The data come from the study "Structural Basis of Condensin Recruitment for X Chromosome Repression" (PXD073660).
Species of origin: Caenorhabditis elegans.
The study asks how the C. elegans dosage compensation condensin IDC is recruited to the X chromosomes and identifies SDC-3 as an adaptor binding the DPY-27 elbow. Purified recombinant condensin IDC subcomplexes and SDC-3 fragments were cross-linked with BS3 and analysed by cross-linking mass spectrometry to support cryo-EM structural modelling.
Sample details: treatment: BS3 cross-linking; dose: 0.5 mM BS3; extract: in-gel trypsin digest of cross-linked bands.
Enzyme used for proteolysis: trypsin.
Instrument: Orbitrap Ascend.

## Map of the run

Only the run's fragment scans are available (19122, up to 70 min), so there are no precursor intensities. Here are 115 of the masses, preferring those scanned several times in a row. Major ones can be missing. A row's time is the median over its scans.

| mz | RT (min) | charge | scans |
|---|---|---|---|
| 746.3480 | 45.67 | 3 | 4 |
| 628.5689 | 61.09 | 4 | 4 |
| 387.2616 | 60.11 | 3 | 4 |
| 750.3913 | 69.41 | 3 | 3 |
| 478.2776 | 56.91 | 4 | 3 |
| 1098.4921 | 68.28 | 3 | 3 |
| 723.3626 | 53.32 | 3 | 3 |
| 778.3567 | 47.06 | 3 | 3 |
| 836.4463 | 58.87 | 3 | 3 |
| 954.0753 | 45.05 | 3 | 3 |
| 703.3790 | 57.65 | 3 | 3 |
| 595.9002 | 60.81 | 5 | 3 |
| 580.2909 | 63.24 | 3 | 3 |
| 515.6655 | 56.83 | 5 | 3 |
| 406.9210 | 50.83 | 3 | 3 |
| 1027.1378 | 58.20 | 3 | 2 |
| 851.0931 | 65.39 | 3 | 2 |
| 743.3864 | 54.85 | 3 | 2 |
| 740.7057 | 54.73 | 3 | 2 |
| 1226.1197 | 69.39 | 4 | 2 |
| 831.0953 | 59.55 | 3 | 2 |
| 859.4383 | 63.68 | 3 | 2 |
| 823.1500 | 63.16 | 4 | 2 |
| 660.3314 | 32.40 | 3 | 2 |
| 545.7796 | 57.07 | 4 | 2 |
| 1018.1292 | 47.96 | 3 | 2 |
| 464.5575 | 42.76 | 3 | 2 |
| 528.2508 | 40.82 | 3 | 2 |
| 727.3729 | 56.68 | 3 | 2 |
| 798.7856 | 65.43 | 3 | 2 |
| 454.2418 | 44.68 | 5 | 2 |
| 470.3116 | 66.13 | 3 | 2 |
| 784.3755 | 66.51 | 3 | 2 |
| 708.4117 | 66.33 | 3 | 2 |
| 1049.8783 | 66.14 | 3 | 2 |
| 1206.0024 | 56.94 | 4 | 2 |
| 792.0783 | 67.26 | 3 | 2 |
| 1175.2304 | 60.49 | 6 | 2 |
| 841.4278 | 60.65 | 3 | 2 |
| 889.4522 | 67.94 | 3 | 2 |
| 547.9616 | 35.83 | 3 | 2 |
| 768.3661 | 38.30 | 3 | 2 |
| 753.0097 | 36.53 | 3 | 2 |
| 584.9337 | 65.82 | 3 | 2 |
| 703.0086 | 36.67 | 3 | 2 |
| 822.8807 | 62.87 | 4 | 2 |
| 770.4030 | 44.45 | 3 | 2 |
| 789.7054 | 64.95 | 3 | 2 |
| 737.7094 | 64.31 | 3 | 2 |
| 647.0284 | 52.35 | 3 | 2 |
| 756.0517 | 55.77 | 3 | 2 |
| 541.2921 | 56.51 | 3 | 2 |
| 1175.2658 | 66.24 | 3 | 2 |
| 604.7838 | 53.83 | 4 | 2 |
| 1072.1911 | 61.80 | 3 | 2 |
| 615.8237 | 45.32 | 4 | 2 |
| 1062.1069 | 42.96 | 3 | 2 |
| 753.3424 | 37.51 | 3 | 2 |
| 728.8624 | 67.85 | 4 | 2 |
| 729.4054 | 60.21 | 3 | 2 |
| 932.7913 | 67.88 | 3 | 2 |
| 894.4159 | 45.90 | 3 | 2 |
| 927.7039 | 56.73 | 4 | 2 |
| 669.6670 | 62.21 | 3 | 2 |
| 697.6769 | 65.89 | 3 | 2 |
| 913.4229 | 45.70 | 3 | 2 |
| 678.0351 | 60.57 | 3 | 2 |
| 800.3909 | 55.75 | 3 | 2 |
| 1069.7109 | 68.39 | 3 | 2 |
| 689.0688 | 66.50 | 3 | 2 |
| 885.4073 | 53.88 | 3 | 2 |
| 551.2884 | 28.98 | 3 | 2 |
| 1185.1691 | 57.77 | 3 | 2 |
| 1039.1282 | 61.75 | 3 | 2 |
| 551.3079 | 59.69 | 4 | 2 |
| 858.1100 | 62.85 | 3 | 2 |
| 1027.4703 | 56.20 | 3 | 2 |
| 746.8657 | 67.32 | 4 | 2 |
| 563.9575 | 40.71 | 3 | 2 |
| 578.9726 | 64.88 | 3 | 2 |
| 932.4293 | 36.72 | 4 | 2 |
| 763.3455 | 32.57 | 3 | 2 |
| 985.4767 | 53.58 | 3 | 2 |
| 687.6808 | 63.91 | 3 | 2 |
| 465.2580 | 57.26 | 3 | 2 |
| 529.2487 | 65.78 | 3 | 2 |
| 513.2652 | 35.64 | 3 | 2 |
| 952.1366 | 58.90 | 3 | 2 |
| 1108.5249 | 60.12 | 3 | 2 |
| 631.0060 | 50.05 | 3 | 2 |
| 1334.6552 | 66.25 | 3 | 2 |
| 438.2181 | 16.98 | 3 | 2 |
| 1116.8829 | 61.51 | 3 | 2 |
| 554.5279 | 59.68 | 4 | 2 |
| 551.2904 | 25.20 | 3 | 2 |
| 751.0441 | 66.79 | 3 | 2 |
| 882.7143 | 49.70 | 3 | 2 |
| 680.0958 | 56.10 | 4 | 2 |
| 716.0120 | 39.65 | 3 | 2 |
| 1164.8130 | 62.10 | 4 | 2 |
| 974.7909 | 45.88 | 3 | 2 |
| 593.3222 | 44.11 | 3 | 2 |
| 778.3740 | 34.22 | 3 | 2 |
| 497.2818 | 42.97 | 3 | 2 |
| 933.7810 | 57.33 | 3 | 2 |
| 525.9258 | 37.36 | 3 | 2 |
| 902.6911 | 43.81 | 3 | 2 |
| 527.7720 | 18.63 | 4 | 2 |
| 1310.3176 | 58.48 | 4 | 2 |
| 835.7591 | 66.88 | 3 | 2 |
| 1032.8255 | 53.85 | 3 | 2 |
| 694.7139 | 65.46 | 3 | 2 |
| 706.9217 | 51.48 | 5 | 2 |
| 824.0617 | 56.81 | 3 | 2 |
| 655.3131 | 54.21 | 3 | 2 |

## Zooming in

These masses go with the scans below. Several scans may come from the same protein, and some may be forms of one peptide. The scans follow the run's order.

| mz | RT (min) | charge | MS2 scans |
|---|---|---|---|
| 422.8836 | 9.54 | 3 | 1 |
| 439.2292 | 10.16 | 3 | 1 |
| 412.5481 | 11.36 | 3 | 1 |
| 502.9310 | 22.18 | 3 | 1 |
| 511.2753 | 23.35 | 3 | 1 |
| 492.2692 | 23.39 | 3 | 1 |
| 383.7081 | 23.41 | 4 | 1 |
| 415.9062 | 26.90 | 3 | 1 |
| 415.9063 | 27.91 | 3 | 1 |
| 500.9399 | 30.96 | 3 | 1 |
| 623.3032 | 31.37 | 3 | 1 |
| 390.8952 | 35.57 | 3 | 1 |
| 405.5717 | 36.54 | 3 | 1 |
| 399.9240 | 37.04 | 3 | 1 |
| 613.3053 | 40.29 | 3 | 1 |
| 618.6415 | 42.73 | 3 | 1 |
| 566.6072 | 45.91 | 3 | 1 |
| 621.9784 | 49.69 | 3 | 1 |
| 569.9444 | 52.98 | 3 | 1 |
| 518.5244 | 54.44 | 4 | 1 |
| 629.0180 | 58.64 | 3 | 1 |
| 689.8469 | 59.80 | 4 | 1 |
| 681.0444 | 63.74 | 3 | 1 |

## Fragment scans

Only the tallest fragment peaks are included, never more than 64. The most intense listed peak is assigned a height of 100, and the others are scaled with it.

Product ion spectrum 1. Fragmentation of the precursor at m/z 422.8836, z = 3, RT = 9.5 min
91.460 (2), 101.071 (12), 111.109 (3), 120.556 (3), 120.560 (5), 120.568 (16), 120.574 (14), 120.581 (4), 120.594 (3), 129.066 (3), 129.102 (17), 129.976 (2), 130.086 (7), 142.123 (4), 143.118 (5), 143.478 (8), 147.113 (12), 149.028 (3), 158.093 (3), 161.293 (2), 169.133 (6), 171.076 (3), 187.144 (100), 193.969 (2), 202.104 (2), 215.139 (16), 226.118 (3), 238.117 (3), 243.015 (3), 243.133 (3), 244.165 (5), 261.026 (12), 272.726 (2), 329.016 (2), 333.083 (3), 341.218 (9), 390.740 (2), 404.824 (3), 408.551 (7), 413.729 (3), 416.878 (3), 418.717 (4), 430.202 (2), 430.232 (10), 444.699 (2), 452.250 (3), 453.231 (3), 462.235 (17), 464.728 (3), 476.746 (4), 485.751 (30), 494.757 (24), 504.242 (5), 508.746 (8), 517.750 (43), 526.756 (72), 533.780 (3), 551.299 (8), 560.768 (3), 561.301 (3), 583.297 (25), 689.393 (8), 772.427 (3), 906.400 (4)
Peak assignments:
147.113 y1 +K
561.301 y4 +NK(+57.02)D
689.393 y5 +K
418.717 y6++ +M(+15.99)
462.235 y7++ +S
526.756 y8++ +E
583.297 y9++ +L
215.139 b2 +TL
560.768 b9++
129.102 y1-H2O
130.086 y1-NH3
430.232 y3-NH3
772.427 y6-CH4SO
453.231 y7-H2O++
494.757 y8-CH4SO++
517.750 y8-H2O++
551.299 y9-CH4SO++
187.144 a2
416.878 parent-H2O+++
243.133 int(LE)
Sequence: TLESM(+15.99)KNK(+57.02)DK
Conf.: low
Also possible: TLESM(+15.99)KNKD(+57.02)K [very low]

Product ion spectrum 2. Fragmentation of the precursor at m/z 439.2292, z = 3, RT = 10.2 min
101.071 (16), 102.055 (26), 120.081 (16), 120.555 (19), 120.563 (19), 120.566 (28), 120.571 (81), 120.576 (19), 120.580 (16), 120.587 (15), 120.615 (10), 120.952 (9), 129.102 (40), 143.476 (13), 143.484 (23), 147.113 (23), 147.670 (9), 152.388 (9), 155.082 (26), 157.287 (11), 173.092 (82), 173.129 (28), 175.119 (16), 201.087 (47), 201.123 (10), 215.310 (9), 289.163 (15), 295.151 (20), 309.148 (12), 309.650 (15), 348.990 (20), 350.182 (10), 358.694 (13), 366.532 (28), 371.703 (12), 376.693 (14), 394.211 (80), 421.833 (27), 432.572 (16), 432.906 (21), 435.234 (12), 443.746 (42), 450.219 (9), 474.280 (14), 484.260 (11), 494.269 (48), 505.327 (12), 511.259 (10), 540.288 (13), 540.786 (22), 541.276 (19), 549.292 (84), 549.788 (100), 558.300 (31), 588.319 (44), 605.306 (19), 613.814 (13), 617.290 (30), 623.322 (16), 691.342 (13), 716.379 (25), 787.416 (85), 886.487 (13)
Peak assignments:
175.119 y1 +R
289.163 y2 +N
474.280 y3 +K(+57.02)
588.319 y4 +N
716.379 y5 +Q
358.694 y5++
787.416 y6 +A
394.211 y6++
886.487 y7 +V
443.746 y7++
494.269 y8++ +T
558.300 y9++ +Q
201.087 b2 +AE
350.182 y5-NH3++
435.234 y7-NH3++
549.292 y9-H2O++
549.788 y9-NH3++
613.814 y10-H2O++
173.092 a2
173.129 int(TV-CO)
201.123 int(TV)
101.071 Q immonium
102.055 E immonium
Sequence: AEQTVAQNK(+57.02)NR
Conf.: fairly high
Also possible: n/a

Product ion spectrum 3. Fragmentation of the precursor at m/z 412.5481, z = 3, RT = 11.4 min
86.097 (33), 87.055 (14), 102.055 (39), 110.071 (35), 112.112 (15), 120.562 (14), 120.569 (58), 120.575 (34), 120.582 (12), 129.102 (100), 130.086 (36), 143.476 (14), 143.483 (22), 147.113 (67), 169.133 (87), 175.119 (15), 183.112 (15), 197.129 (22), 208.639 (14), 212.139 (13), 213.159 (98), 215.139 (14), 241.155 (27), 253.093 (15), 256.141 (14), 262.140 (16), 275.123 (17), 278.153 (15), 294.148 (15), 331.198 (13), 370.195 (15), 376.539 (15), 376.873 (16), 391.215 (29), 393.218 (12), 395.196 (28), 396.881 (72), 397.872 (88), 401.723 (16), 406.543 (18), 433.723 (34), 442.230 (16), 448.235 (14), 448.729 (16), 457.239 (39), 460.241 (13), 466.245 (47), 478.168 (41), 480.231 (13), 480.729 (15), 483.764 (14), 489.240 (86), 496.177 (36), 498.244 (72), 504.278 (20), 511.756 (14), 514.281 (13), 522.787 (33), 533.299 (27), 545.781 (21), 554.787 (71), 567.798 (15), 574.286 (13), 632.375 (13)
Peak assignments:
147.113 y1 +K
262.140 y2 +D
504.278 y4 +NK
632.375 y5 +K
433.723 y7++ +SM(+15.99)
498.244 y8++ +E
554.787 y9++ +L
241.155 b2 +(+26.02)-TL
370.195 b3 +E
129.102 y1-H2O
130.086 y1-NH3
401.723 y7-CH4SO++
466.245 y8-CH4SO++
489.240 y8-H2O++
522.787 y9-CH4SO++
545.781 y9-H2O++
213.159 a2
391.215 parent-CH4SO+++
406.543 parent-H2O+++
86.097 L/I immonium
87.055 N immonium
102.055 E immonium
Sequence: (+26.02)-TLESM(+15.99)KNKDK
Conf.: medium
Also possible: n/a

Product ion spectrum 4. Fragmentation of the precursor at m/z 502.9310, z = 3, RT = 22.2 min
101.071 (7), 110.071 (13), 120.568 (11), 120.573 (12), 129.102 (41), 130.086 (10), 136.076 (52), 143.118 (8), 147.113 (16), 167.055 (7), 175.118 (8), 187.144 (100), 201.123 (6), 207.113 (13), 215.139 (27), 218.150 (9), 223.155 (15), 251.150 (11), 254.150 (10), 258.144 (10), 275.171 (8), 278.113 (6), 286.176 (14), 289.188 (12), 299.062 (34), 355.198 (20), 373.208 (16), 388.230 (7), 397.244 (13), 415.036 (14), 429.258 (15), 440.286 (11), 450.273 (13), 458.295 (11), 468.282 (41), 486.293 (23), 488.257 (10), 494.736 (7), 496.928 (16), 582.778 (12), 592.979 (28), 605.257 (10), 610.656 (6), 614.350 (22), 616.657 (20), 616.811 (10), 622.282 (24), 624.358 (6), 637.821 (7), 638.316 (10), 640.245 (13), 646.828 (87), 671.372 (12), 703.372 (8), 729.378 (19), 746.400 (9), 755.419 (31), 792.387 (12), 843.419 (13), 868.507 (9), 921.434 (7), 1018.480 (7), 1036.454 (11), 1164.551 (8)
Peak assignments:
147.113 y1 +K
275.171 y2 +Q
622.282 y4 +W(+31.99)E
792.387 y6 +GI
921.434 y7 +E
1036.454 y8 +D
1164.551 y9 +K
582.778 y9++
646.828 y10++ +K
703.372 y11++ +I
215.139 b2 +TI
616.811 b10++
129.102 y1-H2O
130.086 y1-NH3
258.144 y2-NH3
605.257 y4-NH3
637.821 y10-H2O++
638.316 y10-NH3++
187.144 a2
496.928 parent-H2O+++
101.071 Q immonium
Sequence: TIKKDEGIW(+31.99)EQK
Conf.: fairly high
Also possible: n/a

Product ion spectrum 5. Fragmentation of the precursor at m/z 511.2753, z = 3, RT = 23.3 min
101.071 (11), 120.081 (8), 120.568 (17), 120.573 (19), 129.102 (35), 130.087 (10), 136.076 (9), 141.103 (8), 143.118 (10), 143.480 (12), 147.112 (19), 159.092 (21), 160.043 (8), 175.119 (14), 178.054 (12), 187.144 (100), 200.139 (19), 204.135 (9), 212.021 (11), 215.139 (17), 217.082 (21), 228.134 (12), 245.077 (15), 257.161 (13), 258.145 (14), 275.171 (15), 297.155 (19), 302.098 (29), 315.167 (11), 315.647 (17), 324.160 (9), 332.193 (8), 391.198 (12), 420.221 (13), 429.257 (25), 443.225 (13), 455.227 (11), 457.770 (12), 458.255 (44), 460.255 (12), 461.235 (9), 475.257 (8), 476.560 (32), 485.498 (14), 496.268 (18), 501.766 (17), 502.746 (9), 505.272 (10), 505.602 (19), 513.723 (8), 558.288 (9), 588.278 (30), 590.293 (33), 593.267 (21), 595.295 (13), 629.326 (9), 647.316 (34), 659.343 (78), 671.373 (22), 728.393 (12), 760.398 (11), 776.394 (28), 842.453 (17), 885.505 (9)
Peak assignments: none made
Sequence: no peptide assigned

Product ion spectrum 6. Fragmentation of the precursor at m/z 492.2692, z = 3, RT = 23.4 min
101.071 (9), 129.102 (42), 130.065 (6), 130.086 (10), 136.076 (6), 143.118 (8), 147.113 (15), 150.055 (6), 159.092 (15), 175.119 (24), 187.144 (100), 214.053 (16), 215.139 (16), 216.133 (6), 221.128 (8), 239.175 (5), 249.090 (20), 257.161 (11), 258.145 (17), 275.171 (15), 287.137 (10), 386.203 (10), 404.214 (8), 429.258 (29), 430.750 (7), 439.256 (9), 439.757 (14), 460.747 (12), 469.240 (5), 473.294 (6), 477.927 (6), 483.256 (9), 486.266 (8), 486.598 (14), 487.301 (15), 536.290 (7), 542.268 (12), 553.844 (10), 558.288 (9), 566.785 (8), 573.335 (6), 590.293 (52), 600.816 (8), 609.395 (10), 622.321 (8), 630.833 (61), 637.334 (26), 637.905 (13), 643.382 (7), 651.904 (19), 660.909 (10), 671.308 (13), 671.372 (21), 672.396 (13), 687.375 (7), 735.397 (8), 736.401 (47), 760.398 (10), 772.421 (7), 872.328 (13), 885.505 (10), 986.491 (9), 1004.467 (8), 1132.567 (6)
Compared with scan 4, the neutral mass is about 31.99 Da lighter. Recurring here: scan 4's b2, y1 and y2. Moved by the same mass, divided by the ion's charge: scan 4's b10++ to 600.816, y4 to 590.293, y6 to 760.398, y8 to 1004.467, y9 to 1132.567.
Peak assignments:
147.113 y1 +K
275.171 y2 +Q
404.214 y3 +E
590.293 y4 +W
760.398 y6 +GI
1004.467 y8 +DE
1132.567 y9 +K
566.785 y9++
630.833 y10++ +K
687.375 y11++ +I
215.139 b2 +TI
772.421 b7
885.505 b8 +I
536.290 b9++ +W
600.816 b10++ +E
129.102 y1-H2O
130.086 y1-NH3
257.161 y2-H2O
258.145 y2-NH3
386.203 y3-H2O
287.137 y4-NH3++
622.321 y10-NH3++
187.144 a2
486.266 parent-H2O+++
101.071 Q immonium
159.092 W immonium
486.598 parent-H2O+++ iso1
Sequence: TIKKDEGIWEQK
Conf.: high
Also possible: n/a

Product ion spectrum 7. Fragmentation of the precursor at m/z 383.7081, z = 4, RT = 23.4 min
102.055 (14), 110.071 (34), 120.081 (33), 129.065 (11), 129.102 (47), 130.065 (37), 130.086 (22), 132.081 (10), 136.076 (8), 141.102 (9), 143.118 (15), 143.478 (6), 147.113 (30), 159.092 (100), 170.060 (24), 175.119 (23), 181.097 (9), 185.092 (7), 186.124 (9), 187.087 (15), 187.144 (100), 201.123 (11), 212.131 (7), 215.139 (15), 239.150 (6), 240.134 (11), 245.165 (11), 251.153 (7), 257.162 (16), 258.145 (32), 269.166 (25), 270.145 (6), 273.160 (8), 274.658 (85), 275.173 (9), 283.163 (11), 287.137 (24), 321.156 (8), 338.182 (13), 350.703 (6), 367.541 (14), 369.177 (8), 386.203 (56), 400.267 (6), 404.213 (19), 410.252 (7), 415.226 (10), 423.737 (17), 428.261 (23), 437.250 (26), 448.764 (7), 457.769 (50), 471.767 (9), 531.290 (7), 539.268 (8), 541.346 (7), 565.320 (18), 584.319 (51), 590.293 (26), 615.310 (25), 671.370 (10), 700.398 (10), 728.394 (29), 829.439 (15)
Peak assignments:
147.113 y1 +K
275.173 y2 +Q
404.213 y3 +E
590.293 y4 +W
215.139 b2 +TI
258.145 b6+++
829.439 b7 +G
415.226 b7++
471.767 b8++ +I
129.102 y1-H2O
130.086 y1-NH3
257.162 y2-H2O
386.203 y3-H2O
287.137 y4-NH3++
187.144 a2
102.055 E immonium
159.092 W immonium
Sequence: TIK(+57.02)KDEGIWEQK
Conf.: very low
Also possible: TIKK(+57.02)DEGIWEQK [very low]; TIKKD(+57.02)EGIWEQK [very low]; TIKKDE(+57.02)GIWEQK [very low]

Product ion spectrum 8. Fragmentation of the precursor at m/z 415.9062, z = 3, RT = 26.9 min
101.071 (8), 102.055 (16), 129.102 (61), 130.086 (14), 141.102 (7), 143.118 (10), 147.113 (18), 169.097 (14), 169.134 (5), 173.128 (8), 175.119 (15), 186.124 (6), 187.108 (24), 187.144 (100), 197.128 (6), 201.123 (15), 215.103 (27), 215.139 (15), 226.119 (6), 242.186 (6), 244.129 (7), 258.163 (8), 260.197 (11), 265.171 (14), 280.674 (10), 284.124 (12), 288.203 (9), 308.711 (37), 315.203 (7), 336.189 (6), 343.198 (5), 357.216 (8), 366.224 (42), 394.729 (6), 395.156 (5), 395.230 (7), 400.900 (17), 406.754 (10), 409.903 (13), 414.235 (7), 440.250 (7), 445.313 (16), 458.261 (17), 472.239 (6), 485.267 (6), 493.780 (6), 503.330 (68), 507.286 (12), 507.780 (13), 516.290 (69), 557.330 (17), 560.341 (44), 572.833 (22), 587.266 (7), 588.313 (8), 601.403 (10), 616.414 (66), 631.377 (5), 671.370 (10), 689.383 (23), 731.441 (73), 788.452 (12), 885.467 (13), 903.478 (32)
Peak assignments:
147.113 y1 +K
260.197 y2 +I
445.313 y3 +K(+57.02)
560.341 y4 +D
280.674 y4++
689.383 y5 +E
788.452 y6 +V
394.729 y6++
903.478 y7 +D
516.290 y8++ +K
572.833 y9++ +L
215.139 b2 +TL
458.261 b4 +KD
557.330 b5 +V
129.102 y1-H2O
130.086 y1-NH3
242.186 y2-H2O
671.370 y5-H2O
336.189 y5-H2O++
885.467 y7-H2O
507.286 y8-H2O++
507.780 y8-NH3++
197.128 b2-H2O
440.250 b4-H2O
187.144 a2
409.903 parent-H2O+++
187.108 int(DV-CO)
215.103 int(DV)
244.129 int(KD)
343.198 int(KDV)
357.216 int(LKD)
414.235 int(DK(+57.02)I)
472.239 int(KDVE)
102.055 E immonium
Sequence: TLKDVEDK(+57.02)IK
Conf.: fairly high
Also possible: n/a

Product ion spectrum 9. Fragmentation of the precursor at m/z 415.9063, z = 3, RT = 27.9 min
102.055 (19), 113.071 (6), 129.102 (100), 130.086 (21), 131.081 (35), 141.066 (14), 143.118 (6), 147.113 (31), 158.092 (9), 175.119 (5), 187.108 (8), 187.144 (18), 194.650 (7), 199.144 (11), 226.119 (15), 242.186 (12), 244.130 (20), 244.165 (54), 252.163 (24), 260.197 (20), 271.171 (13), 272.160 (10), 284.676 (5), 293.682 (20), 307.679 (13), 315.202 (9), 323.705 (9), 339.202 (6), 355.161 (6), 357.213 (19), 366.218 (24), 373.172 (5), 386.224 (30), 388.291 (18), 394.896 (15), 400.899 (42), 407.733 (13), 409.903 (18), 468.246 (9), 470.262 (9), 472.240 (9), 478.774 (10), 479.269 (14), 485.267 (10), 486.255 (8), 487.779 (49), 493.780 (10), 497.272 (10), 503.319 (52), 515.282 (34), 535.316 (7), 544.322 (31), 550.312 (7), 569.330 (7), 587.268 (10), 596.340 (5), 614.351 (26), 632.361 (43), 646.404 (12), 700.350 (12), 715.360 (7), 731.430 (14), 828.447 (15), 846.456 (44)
Peak assignments:
147.113 y1 +K
260.197 y2 +I
388.291 y3 +K
194.650 y3++
503.319 y4 +D
252.163 y4++
632.361 y5 +E
731.430 y6 +V
366.218 y6++
846.456 y7 +D
487.779 y8++ +K
544.322 y9++ +L
272.160 b2 +(+57.02)-TL
515.282 b4 +KD
614.351 b5 +V
307.679 b5++
129.102 y1-H2O
130.086 y1-NH3
242.186 y2-H2O
357.213 y6-H2O++
828.447 y7-H2O
478.774 y8-H2O++
479.269 y8-NH3++
535.316 y9-H2O++
497.272 b4-H2O
596.340 b5-H2O
131.081 a1
244.165 a2
409.903 parent-H2O+++
244.130 int(KD)
355.161 int(EDK-H2O)
373.172 int(EDK)
472.240 int(KDVE)
486.255 int(EDKI)
102.055 E immonium
Sequence: (+57.02)-TLKDVEDKIK
Conf.: fairly high
Also possible: n/a

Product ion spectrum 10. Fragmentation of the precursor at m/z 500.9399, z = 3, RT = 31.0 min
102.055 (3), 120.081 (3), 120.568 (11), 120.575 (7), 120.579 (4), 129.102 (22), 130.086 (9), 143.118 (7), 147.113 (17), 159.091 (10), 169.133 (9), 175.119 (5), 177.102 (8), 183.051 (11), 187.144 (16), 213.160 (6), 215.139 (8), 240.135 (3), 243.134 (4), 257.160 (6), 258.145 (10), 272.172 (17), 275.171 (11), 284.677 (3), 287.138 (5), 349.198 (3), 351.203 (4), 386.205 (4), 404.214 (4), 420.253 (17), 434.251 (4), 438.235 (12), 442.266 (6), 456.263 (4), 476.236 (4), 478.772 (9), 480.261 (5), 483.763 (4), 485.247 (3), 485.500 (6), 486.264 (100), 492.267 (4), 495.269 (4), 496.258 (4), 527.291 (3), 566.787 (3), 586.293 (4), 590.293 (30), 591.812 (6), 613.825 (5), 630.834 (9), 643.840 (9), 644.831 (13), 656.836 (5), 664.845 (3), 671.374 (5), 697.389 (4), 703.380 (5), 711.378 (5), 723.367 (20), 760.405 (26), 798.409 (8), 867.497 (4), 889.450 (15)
Peak assignments:
147.113 y1 +K
275.171 y2 +Q
404.214 y3 +E
590.293 y4 +W
703.380 y5 +I
760.405 y6 +G
889.450 y7 +E
566.787 y9++ +KD
630.834 y10++ +K
456.263 b8++
613.825 b10++ +WE
129.102 y1-H2O
130.086 y1-NH3
257.160 y2-H2O
258.145 y2-NH3
386.205 y3-H2O
287.138 y4-NH3++
213.160 a2
495.269 parent-NH3+++
102.055 E immonium
159.091 W immonium
Sequence: (+26.02)-TIKKDEGIWEQK
Conf.: low
Also possible: n/a

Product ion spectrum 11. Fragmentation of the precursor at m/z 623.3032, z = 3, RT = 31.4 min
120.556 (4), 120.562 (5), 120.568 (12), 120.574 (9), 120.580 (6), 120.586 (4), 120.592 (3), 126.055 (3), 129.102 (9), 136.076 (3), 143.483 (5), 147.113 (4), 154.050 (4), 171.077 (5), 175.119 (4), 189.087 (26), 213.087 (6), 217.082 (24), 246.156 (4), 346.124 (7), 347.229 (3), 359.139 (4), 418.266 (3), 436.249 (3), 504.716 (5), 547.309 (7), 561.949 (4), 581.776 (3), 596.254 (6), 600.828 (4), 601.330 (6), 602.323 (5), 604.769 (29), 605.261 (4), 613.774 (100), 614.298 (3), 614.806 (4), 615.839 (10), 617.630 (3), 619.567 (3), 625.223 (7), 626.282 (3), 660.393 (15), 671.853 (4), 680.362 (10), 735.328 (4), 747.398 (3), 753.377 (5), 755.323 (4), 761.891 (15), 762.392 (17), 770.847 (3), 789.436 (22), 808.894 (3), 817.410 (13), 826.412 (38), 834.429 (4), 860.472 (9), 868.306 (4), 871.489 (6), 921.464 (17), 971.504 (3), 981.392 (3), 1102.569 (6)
Peak assignments:
147.113 y1 +K
347.229 y3 +TV
418.266 y4 +A
547.309 y5 +E
660.393 y6 +I
789.436 y7 +E
860.472 y8 +A
1102.569 y10 +NQ
615.839 y11++ +K
680.362 y12++ +E
761.891 y13++ +Y
826.412 y14++ +E
217.082 b2 +SE
346.124 b3 +E
504.716 b8++
129.102 y1-H2O
971.504 y9-NH3
753.377 y13-NH3++
817.410 y14-H2O++
189.087 a2
617.630 parent-NH3+++
136.076 Y immonium
762.392 y13++ iso1
Sequence: SEEYEKNQAEIEATVK
Conf.: high
Also possible: n/a

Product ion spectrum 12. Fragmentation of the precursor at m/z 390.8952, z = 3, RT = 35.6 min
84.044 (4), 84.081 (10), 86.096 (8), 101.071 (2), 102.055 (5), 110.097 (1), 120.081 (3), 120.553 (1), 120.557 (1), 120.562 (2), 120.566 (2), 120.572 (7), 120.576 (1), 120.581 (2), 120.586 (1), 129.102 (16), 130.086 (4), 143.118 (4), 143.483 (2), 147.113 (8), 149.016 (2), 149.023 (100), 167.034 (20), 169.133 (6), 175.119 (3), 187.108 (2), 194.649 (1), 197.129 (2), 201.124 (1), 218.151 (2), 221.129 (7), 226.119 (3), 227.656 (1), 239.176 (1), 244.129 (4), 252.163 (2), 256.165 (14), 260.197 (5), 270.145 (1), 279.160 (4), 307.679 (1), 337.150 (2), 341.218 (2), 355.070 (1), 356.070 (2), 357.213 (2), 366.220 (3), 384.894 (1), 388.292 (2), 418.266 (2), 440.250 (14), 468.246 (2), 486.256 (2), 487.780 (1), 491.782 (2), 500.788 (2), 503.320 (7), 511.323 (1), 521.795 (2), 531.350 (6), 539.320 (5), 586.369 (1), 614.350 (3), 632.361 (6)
Relative to scan 9, the neutral mass is about 75.03 Da lighter. Recurring here: scan 9's y2, y3, y3++, y4, y4++, y5, y6++ and y8++. Moved by the same mass: that scan's b2 to 197.129, b4 to 440.250, b5 to 539.320.
Peak assignments:
147.113 y1 +K
260.197 y2 +I
388.292 y3 +K
194.649 y3++
503.320 y4 +D
252.163 y4++
632.361 y5 +E
366.220 y6++ +V
487.780 y8++ +KD
197.129 b2 +T(-18.01)L
440.250 b4 +KD
539.320 b5 +V
129.102 y1-H2O
130.086 y1-NH3
614.350 y5-H2O
307.679 y5-H2O++
357.213 y6-H2O++
169.133 a2
511.323 a5
384.894 parent-H2O+++
486.256 int(EDKI)
84.044 E-H2O immonium
84.081 K-NH3 immonium
86.096 L/I immonium
102.055 E immonium
Sequence: T(-18.01)LKDVEDKIK
Conf.: medium
Also possible: n/a

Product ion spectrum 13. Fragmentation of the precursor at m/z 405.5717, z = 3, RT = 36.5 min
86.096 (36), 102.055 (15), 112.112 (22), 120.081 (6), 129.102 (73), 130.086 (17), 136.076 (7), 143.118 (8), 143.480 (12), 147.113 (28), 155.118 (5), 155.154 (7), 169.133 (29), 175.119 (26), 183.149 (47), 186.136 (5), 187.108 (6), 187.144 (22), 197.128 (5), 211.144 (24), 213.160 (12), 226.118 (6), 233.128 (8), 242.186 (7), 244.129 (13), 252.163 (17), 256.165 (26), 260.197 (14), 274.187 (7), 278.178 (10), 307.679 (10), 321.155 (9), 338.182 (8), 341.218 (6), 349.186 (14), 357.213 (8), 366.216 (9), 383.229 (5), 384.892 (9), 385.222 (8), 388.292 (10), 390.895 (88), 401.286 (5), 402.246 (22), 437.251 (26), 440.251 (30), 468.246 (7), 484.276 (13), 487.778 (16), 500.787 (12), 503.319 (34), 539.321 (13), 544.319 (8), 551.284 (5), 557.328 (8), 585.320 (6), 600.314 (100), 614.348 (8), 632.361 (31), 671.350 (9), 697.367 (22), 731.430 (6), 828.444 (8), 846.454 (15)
Compared with scan 9, the neutral mass is about 31.00 Da lighter. The peaks in common include that scan's y4, y4++, y5, y6, y6++, y7, y8++ and y9++. Moved by the same mass: that scan's b4 to 484.276.
Peak assignments:
147.113 y1 +K
260.197 y2 +I
388.292 y3 +K
503.319 y4 +D
252.163 y4++
632.361 y5 +E
731.430 y6 +V
366.216 y6++
846.454 y7 +D
487.778 y8++ +K
544.319 y9++ +L
484.276 b4
129.102 y1-H2O
130.086 y1-NH3
242.186 y2-H2O
186.136 y3-NH3++
614.348 y5-H2O
307.679 y5-H2O++
357.213 y6-H2O++
828.444 y7-H2O
213.160 a2
86.096 L/I immonium
102.055 E immonium
Sequence: (+26.02)-TLKDVEDKIK
Conf.: fairly high
Also possible: n/a

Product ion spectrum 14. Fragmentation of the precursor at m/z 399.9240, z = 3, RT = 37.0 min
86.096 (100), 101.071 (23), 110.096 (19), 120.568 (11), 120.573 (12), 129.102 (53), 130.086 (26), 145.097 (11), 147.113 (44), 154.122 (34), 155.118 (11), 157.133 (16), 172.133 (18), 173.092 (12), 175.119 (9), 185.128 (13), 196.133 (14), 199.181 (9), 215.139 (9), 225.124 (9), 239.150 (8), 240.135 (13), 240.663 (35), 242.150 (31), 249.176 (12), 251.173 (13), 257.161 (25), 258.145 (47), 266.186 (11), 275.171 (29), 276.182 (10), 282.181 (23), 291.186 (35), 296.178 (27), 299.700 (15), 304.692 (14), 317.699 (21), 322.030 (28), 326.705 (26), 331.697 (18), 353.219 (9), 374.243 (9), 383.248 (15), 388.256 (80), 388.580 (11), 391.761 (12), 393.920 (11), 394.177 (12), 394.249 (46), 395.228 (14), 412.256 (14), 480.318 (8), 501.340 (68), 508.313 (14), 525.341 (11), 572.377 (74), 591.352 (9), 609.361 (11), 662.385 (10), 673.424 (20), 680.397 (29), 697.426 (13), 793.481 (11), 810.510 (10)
Peak assignments:
147.113 y1 +K
275.171 y2 +Q
388.256 y3 +L
501.340 y4 +L
251.173 y4++
572.377 y5 +A
673.424 y6 +T
155.118 b1 +(+26.02)-K
412.256 b3 +KE
525.341 b4 +L
697.426 b6 +TA
810.510 b7 +L
129.102 y1-H2O
130.086 y1-NH3
257.161 y2-H2O
258.145 y2-NH3
266.186 b2-NH3
395.228 b3-NH3
508.313 b4-NH3
609.361 b5-NH3
304.692 b5-H2O++
680.397 b6-NH3
793.481 b7-NH3
393.920 parent-H2O+++
394.249 parent-NH3+++
145.097 int(TA-CO)
157.133 int(AL-CO)
173.092 int(TA)
185.128 int(AL)
215.139 int(LT)
242.150 int(LQ)
86.096 L/I immonium
101.071 Q immonium
Sequence: (+26.02)-KKELTALLQK
Conf.: fairly high
Also possible: n/a

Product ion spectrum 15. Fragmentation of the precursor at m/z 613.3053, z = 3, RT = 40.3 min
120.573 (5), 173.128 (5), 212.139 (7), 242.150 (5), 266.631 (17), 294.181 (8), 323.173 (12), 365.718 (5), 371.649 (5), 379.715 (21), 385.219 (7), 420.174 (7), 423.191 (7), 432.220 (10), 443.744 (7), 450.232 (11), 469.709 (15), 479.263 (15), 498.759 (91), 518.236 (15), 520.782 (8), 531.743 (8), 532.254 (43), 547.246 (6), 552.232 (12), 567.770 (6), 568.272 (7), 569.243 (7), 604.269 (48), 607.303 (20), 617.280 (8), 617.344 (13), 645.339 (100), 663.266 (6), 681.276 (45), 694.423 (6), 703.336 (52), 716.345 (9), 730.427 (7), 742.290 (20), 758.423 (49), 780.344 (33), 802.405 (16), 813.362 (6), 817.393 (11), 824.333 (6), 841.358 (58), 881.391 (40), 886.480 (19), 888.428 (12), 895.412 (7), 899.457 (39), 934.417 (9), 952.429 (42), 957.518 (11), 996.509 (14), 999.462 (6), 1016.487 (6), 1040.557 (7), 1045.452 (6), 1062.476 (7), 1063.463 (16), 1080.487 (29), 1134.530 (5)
Peak assignments:
423.191 y3 +M(+15.99)EK
552.232 y4 +E
681.276 y5 +E
780.344 y6 +V
881.391 y7 +T
952.429 y8 +A
1080.487 y9 +Q
385.219 b3 +REV
532.254 b4 +M(+15.99)
266.631 b4++
645.339 b5 +L
323.173 b5++
758.423 b6 +L
379.715 b6++
886.480 b7 +Q
443.744 b7++
957.518 b8 +A
479.263 b8++
617.280 y5-CH4SO
663.266 y5-H2O
716.345 y6-CH4SO
817.393 y7-CH4SO
888.428 y8-CH4SO
934.417 y8-H2O
1016.487 y9-CH4SO
1062.476 y9-H2O
1063.463 y9-NH3
531.743 y9-H2O++
694.423 b6-CH4SO
1040.557 b9-H2O
520.782 b9-H2O++
617.344 a5
730.427 a6
607.303 parent-H2O+++
242.150 int(LQ)
Sequence: REVM(+15.99)LLQATVEEM(+15.99)EK
Conf.: high
Also possible: n/a

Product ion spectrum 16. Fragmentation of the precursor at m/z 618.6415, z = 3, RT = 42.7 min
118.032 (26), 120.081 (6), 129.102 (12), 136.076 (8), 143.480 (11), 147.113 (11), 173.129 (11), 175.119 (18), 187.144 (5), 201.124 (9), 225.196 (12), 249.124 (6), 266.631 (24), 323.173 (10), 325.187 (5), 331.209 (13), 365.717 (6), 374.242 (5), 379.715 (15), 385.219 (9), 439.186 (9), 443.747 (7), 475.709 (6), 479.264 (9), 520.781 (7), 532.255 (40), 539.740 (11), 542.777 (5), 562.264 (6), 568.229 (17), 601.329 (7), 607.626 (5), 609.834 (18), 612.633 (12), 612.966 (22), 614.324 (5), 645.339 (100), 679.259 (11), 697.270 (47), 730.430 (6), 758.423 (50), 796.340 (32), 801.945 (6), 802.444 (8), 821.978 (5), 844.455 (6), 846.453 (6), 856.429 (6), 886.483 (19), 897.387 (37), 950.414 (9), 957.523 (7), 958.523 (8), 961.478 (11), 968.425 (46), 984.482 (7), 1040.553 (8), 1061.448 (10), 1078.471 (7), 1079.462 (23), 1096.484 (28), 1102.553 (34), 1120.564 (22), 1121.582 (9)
Compared with scan 15, this peptide measures about 16.01 Da heavier. The peaks in common include scan 15's b5, b5++, b6, b6++, b7, b7++, b8 and b8++. Moved by the same mass: scan 15's y4 to 568.229, y5 to 697.270, y6 to 796.340, y7 to 897.387, y8 to 968.425.
Peak assignments:
147.113 y1 +K
439.186 y3 +M(+31.99)E
568.229 y4 +E
697.270 y5 +E
796.340 y6 +V
897.387 y7 +T
968.425 y8 +A
1096.484 y9 +Q
385.219 b3 +REV
532.255 b4 +M(+15.99)
266.631 b4++
645.339 b5 +L
323.173 b5++
758.423 b6 +L
379.715 b6++
886.483 b7 +Q
443.747 b7++
957.523 b8 +A
479.264 b8++
129.102 y1-H2O
679.259 y5-H2O
950.414 y8-H2O
475.709 y8-H2O++
1078.471 y9-H2O
1079.462 y9-NH3
539.740 y9-H2O++
1040.553 b9-H2O
520.781 b9-H2O++
730.430 a6
612.633 parent-H2O+++
612.966 parent-NH3+++
173.129 int(TV-CO)
201.124 int(TV)
958.523 b8 iso1
Sequence: REVM(+15.99)LLQATVEEM(+31.99)EK
Conf.: fairly high
Also possible: n/a

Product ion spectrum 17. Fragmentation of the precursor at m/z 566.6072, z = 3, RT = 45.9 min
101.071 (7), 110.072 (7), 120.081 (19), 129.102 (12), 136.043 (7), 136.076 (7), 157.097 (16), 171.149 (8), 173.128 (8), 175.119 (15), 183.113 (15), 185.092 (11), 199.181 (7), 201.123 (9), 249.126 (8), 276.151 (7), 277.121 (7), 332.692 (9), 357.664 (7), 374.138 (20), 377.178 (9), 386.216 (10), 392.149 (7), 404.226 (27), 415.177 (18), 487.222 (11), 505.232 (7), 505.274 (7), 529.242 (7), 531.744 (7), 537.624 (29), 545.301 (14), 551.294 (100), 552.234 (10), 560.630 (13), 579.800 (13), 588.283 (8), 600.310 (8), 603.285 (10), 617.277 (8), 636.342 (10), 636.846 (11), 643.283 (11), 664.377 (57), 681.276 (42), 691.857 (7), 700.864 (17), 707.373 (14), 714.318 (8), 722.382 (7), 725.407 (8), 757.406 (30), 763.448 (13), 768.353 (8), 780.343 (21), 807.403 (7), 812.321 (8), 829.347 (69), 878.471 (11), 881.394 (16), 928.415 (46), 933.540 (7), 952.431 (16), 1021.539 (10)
Relative to scan 15, this peptide measures about 140.09 Da lighter. The peaks in common include that scan's y4, y5, y6, y7 and y8. Moved by the same mass: that scan's b5 to 505.232 (b4 here).
Peak assignments:
276.151 y2 +EK
552.234 y4 +EM(+15.99)
681.276 y5 +E
780.343 y6 +V
881.394 y7 +T
952.431 y8 +A
392.149 b3 +EVM(+31.99)
505.232 b4 +L
129.102 y1-H2O
617.277 y5-CH4SO
531.744 y9-H2O++
588.283 y10-H2O++
374.138 b3-H2O
487.222 b4-H2O
600.310 b5-H2O
201.123 a2
101.071 Q immonium
Sequence: EVM(+31.99)LLQATVEEM(+15.99)EK
Conf.: fairly high
Also possible: n/a

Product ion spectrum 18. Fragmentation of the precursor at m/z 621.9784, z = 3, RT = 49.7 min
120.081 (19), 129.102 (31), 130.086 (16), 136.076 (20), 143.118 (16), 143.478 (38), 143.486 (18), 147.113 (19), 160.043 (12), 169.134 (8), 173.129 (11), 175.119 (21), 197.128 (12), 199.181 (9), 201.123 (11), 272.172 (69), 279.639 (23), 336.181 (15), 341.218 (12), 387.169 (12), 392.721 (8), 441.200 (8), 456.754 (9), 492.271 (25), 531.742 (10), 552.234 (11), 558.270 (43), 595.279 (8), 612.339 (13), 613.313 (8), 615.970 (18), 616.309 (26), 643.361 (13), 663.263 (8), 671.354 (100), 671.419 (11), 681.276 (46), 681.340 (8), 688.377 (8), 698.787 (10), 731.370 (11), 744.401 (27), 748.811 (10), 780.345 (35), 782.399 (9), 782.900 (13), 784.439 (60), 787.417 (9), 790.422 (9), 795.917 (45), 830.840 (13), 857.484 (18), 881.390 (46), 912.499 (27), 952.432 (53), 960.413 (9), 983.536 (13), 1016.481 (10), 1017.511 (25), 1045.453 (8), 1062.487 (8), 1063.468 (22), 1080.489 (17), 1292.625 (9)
Compared with scan 15, this peptide measures about 26.02 Da heavier. Recurring here: that scan's y4, y5, y6, y7, y8 and y9. Shifted by that mass, divided by the ion's charge: that scan's b4 to 558.270, b4++ to 279.639, b5 to 671.354, b5++ to 336.181, b6 to 784.439.
Peak assignments:
147.113 y1 +K
552.234 y4 +EM(+15.99)E
681.276 y5 +E
780.345 y6 +V
881.390 y7 +T
441.200 y7++
952.432 y8 +A
1080.489 y9 +Q
558.270 b4
279.639 b4++
671.354 b5 +L
336.181 b5++
784.439 b6 +L
392.721 b6++
912.499 b7 +Q
456.754 b7++
983.536 b8 +A
492.271 b8++
129.102 y1-H2O
130.086 y1-NH3
663.263 y5-H2O
1062.487 y9-H2O
1063.468 y9-NH3
531.742 y9-H2O++
643.361 a5
615.970 parent-H2O+++
616.309 parent-NH3+++
173.129 int(TV-CO)
201.123 int(TV)
Sequence: (+42.01)-REVMLLQATVEEM(+15.99)EK
Conf.: medium
Also possible: n/a

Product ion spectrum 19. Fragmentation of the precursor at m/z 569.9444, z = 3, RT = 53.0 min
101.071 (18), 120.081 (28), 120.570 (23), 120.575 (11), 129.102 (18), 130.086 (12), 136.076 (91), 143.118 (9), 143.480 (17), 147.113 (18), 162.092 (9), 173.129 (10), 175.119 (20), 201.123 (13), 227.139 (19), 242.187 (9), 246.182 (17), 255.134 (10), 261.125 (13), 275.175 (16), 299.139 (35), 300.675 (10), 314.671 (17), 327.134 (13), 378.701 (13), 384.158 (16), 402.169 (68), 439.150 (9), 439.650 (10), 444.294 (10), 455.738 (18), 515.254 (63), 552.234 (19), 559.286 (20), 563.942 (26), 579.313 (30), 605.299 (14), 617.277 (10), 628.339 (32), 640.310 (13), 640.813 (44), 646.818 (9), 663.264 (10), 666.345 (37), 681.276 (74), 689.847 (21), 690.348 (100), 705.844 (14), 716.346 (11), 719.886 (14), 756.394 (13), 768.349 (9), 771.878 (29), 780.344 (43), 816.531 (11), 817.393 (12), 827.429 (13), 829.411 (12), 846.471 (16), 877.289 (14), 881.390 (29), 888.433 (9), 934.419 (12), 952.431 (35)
Compared with scan 17, the neutral mass is about 10.01 Da heavier. Shared peaks include that scan's y4, y5, y6, y7 and y8. Shifted by that mass: that scan's b3 to 402.169, b4 to 515.254.
Peak assignments:
147.113 y1 +K
552.234 y4 +EM(+15.99)E
681.276 y5 +E
780.344 y6 +V
881.390 y7 +T
952.431 y8 +A
402.169 b3 +(+42.01)-EVM
515.254 b4 +L
628.339 b5 +L
756.394 b6 +Q
827.429 b7 +A
129.102 y1-H2O
130.086 y1-NH3
617.277 y5-CH4SO
663.264 y5-H2O
716.346 y6-CH4SO
817.393 y7-CH4SO
888.433 y8-CH4SO
934.419 y8-H2O
384.158 b3-H2O
563.942 parent-H2O+++
101.071 Q immonium
Sequence: (+42.01)-EVMLLQATVEEM(+15.99)EK
Conf.: fairly high
Also possible: n/a

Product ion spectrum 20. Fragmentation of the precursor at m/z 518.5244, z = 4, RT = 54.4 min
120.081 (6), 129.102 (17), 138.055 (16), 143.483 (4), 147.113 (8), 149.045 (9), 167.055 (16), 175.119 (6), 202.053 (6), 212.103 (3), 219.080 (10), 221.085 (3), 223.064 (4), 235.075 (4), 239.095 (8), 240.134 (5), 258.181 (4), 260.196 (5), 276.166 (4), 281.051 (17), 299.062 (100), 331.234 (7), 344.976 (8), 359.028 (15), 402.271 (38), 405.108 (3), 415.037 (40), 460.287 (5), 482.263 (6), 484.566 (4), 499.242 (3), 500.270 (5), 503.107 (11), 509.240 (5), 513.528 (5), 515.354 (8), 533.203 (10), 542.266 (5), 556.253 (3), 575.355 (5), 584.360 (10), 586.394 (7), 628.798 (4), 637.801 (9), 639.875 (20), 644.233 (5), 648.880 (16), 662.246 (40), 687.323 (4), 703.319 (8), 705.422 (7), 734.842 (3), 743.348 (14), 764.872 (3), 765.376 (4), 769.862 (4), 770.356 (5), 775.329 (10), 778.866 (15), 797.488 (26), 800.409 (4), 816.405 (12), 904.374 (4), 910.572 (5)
Peak assignments:
147.113 y1 +K
260.196 y2 +L
331.234 y3 +A
402.271 y4 +A
515.354 y5 +I
258.181 y5++
586.394 y6 +A
797.488 y8 +PN
910.572 y9 +L
584.360 y11++ +EK
648.880 y12++ +E
705.422 y13++ +L
533.203 b4
662.246 b5 +E
775.329 b6 +L
904.374 b7 +E
637.801 b10++ +EKL
743.348 b12++ +PN
778.866 b13++ +A
129.102 y1-H2O
575.355 y11-H2O++
639.875 y12-H2O++
240.134 b2-H2O
644.233 b5-H2O
628.798 b10-H2O++
734.842 b12-NH3++
769.862 b13-H2O++
770.356 b13-NH3++
212.103 int(PN)
405.108 int(EC(+57.02)D)
500.270 int(LEEK)
Sequence: KEC(+57.02)DELEEKLPNAIAALK
Conf.: high
Also possible: n/a

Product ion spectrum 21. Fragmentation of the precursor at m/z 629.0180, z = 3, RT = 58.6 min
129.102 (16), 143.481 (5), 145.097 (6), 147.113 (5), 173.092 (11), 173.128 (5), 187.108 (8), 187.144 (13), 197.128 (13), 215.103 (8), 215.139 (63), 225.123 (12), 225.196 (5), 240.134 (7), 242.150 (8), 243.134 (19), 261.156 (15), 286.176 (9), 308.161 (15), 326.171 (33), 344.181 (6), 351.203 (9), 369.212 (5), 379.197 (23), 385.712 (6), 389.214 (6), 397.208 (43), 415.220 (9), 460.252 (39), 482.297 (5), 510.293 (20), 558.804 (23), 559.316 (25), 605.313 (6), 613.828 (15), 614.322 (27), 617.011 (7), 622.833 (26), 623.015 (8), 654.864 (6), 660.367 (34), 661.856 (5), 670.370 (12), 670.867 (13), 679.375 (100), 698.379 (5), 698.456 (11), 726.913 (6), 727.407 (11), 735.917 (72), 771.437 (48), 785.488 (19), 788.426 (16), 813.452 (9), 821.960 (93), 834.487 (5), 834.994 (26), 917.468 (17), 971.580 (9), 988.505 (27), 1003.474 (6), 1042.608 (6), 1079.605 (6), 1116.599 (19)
Peak assignments:
147.113 y1 +K
261.156 y2 +N
389.214 y3 +Q
460.252 y4 +A
559.316 y5 +V
660.367 y6 +T
788.426 y7 +Q
917.468 y8 +E
988.505 y9 +A
1116.599 y10 +K
558.804 y10++
622.833 y11++ +Q
679.375 y12++ +L
735.917 y13++ +L
771.437 y14++ +A
821.960 y15++ +T
243.134 b2 +EL
344.181 b3 +T
415.220 b4 +A
129.102 y1-H2O
385.712 y7-H2O++
613.828 y11-H2O++
614.322 y11-NH3++
670.370 y12-H2O++
670.867 y12-NH3++
726.913 y13-H2O++
727.407 y13-NH3++
813.452 y15-NH3++
225.123 b2-H2O
326.171 b3-H2O
397.208 b4-H2O
510.293 b5-H2O
1079.605 b10-H2O
654.864 b12-H2O++
215.139 a2
623.015 parent-H2O+++
145.097 int(TA-CO)
173.092 int(TA)
242.150 int(LQ)
286.176 int(LTA)
Sequence: ELTALLQKAEQTVAQNK
Conf.: high
Also possible: n/a

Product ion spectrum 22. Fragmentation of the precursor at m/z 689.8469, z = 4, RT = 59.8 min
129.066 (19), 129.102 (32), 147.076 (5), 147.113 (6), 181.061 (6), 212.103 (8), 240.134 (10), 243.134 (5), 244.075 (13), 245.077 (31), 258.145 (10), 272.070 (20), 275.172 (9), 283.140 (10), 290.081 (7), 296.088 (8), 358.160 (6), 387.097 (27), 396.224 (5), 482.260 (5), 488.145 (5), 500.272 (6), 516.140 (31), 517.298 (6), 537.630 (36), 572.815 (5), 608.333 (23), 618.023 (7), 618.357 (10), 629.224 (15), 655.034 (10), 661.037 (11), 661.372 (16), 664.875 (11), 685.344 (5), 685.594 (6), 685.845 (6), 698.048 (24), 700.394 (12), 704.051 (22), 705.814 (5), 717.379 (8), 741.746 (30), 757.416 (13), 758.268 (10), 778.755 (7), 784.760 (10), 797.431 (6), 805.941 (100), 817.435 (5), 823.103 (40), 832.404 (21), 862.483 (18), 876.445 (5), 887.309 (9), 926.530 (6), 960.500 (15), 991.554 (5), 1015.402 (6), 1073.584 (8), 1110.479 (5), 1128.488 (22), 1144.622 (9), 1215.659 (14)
Peak assignments:
147.113 y1 +K
275.172 y2 +Q
517.298 y4 +LE
717.379 y6 +AE
832.404 y7 +D
960.500 y8 +K
1073.584 y9 +L
1144.622 y10 +A
572.815 y10++
1215.659 y11 +A
608.333 y11++
664.875 y12++ +I
700.394 y13++ +A
757.416 y14++ +N
805.941 y15++ +P
537.630 y15+++
862.483 y16++ +L
926.530 y17++ +K
618.023 y17+++
661.037 y18+++ +E
704.051 y19+++ +E
741.746 y20+++ +L
784.760 y21+++ +E
823.103 y22+++ +D
876.445 y23+++ +C(+57.02)
290.081 b2 +EC(+57.02)
129.102 y1-H2O
258.145 y2-NH3
500.272 y4-NH3
797.431 y15-NH3++
272.070 b2-H2O
387.097 b3-H2O
516.140 b4-H2O
629.224 b5-H2O
758.268 b6-H2O
887.309 b7-H2O
1015.402 b8-H2O
1128.488 b9-H2O
705.814 b12-H2O++
685.344 parent-H2O++++
685.594 parent-NH3++++
212.103 int(PN)
243.134 int(EL)
245.077 int(DE)
283.140 int(PNA)
358.160 int(DEL)
396.224 int(LPNA)
618.357 y17+++ iso1
661.372 y18+++ iso1
685.845 parent-NH3++++ iso1
Sequence: EC(+57.02)DELEEKLPNAIAALKDAELEQK
Conf.: high
Also possible: n/a

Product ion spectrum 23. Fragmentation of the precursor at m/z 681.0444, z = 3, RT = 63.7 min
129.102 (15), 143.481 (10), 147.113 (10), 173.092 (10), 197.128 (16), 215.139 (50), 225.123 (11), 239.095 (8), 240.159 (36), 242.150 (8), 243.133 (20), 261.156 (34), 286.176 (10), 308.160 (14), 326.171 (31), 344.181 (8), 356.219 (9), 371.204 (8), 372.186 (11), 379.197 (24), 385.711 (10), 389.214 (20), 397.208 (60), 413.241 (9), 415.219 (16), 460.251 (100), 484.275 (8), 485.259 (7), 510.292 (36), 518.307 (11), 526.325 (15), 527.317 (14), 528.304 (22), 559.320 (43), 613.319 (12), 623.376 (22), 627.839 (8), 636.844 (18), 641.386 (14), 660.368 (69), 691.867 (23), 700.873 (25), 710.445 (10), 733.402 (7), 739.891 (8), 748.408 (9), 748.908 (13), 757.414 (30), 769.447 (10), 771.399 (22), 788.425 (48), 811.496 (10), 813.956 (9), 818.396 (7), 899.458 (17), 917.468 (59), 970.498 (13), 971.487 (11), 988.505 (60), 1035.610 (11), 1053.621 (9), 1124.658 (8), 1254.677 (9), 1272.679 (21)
Compared with scan 21, this peptide measures about 156.08 Da heavier. The peaks in common include that scan's y2, y3, y4, y5, y6, y7, y8 and y9.
Peak assignments:
147.113 y1 +K
261.156 y2 +N
389.214 y3 +Q
460.251 y4 +A
559.320 y5 +V
660.368 y6 +T
788.425 y7 +Q
917.468 y8 +E
988.505 y9 +A
1053.621 b9
527.317 b9++
1124.658 b10 +A
129.102 y1-H2O
371.204 y3-H2O
372.186 y3-NH3
771.399 y7-NH3
385.711 y7-H2O++
899.458 y8-H2O
970.498 y9-H2O
971.487 y9-NH3
1035.610 b9-H2O
733.402 b13-NH3++
173.092 int(TA)
197.128 int(LT-H2O)
215.139 int(LT)
225.123 int(EL-H2O)
242.150 int(LQ)
243.133 int(EL)
286.176 int(LTA)
326.171 int(ELT-H2O)
344.181 int(ELT)
415.219 int(ELTA)
Sequence: KELTALLQK(+27.99)AEQTVAQNK
Conf.: medium
Also possible: K(+27.99)ELTALLQKAEQTVAQNK [very low]

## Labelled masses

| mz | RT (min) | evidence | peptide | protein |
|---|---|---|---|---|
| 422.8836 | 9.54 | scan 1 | TLESM(+15.99)KNK(+57.02)DK (uncertain) | mix-1, if the peptide is right |
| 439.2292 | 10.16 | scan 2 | AEQTVAQNK(+57.02)NR | mix-1 |
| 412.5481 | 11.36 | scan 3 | (+26.02)-TLESM(+15.99)KNKDK (uncertain) | mix-1, if the peptide is right |
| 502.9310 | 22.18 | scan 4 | TIKKDEGIW(+31.99)EQK | mix-1 |
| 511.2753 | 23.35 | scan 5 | unknown | - |
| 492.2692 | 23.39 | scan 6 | TIKKDEGIWEQK | mix-1 |
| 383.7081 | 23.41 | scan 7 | TIK(+57.02)KDEGIWEQK (only a guess) | mix-1, if the peptide is right |
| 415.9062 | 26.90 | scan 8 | TLKDVEDK(+57.02)IK | mix-1 |
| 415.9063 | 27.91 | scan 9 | (+57.02)-TLKDVEDKIK | mix-1 |
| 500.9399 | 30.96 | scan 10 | (+26.02)-TIKKDEGIWEQK (only a guess) | mix-1, if the peptide is right |
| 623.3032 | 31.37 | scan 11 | SEEYEKNQAEIEATVK | mix-1 |
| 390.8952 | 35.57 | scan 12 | T(-18.01)LKDVEDKIK (uncertain) | mix-1, if the peptide is right |
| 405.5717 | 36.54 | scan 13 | (+26.02)-TLKDVEDKIK | mix-1 |
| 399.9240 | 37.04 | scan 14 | (+26.02)-KKELTALLQK | mix-1 |
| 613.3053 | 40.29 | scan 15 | REVM(+15.99)LLQATVEEM(+15.99)EK | mix-1 |
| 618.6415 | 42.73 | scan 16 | REVM(+15.99)LLQATVEEM(+31.99)EK | mix-1 |
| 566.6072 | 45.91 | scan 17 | EVM(+31.99)LLQATVEEM(+15.99)EK | mix-1 |
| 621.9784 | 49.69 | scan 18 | (+42.01)-REVMLLQATVEEM(+15.99)EK (uncertain) | mix-1, if the peptide is right |
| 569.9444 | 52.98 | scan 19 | (+42.01)-EVMLLQATVEEM(+15.99)EK | mix-1 |
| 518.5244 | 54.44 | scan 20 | KEC(+57.02)DELEEKLPNAIAALK | mix-1 |
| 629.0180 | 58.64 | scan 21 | ELTALLQKAEQTVAQNK | mix-1 |
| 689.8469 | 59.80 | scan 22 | EC(+57.02)DELEEKLPNAIAALKDAELEQK | mix-1 |
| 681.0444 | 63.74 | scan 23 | KELTALLQK(+27.99)AEQTVAQNK (site uncertain) | mix-1 |

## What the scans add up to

- Scans 2, 4, 6, 8, 9, 11, 13, 14, 15, 16, 17, 19, 20, 21, 22 and 23: 11 peptides of Mitotic chromosome and X-chromosome-associated protein mix-1 (mix-1, Q09591). These scans cover residues 764-789, 806-826, 832-858 and 860-884 of its 1244 residues. Scans 1, 3, 7, 10, 12 and 18 may belong here too.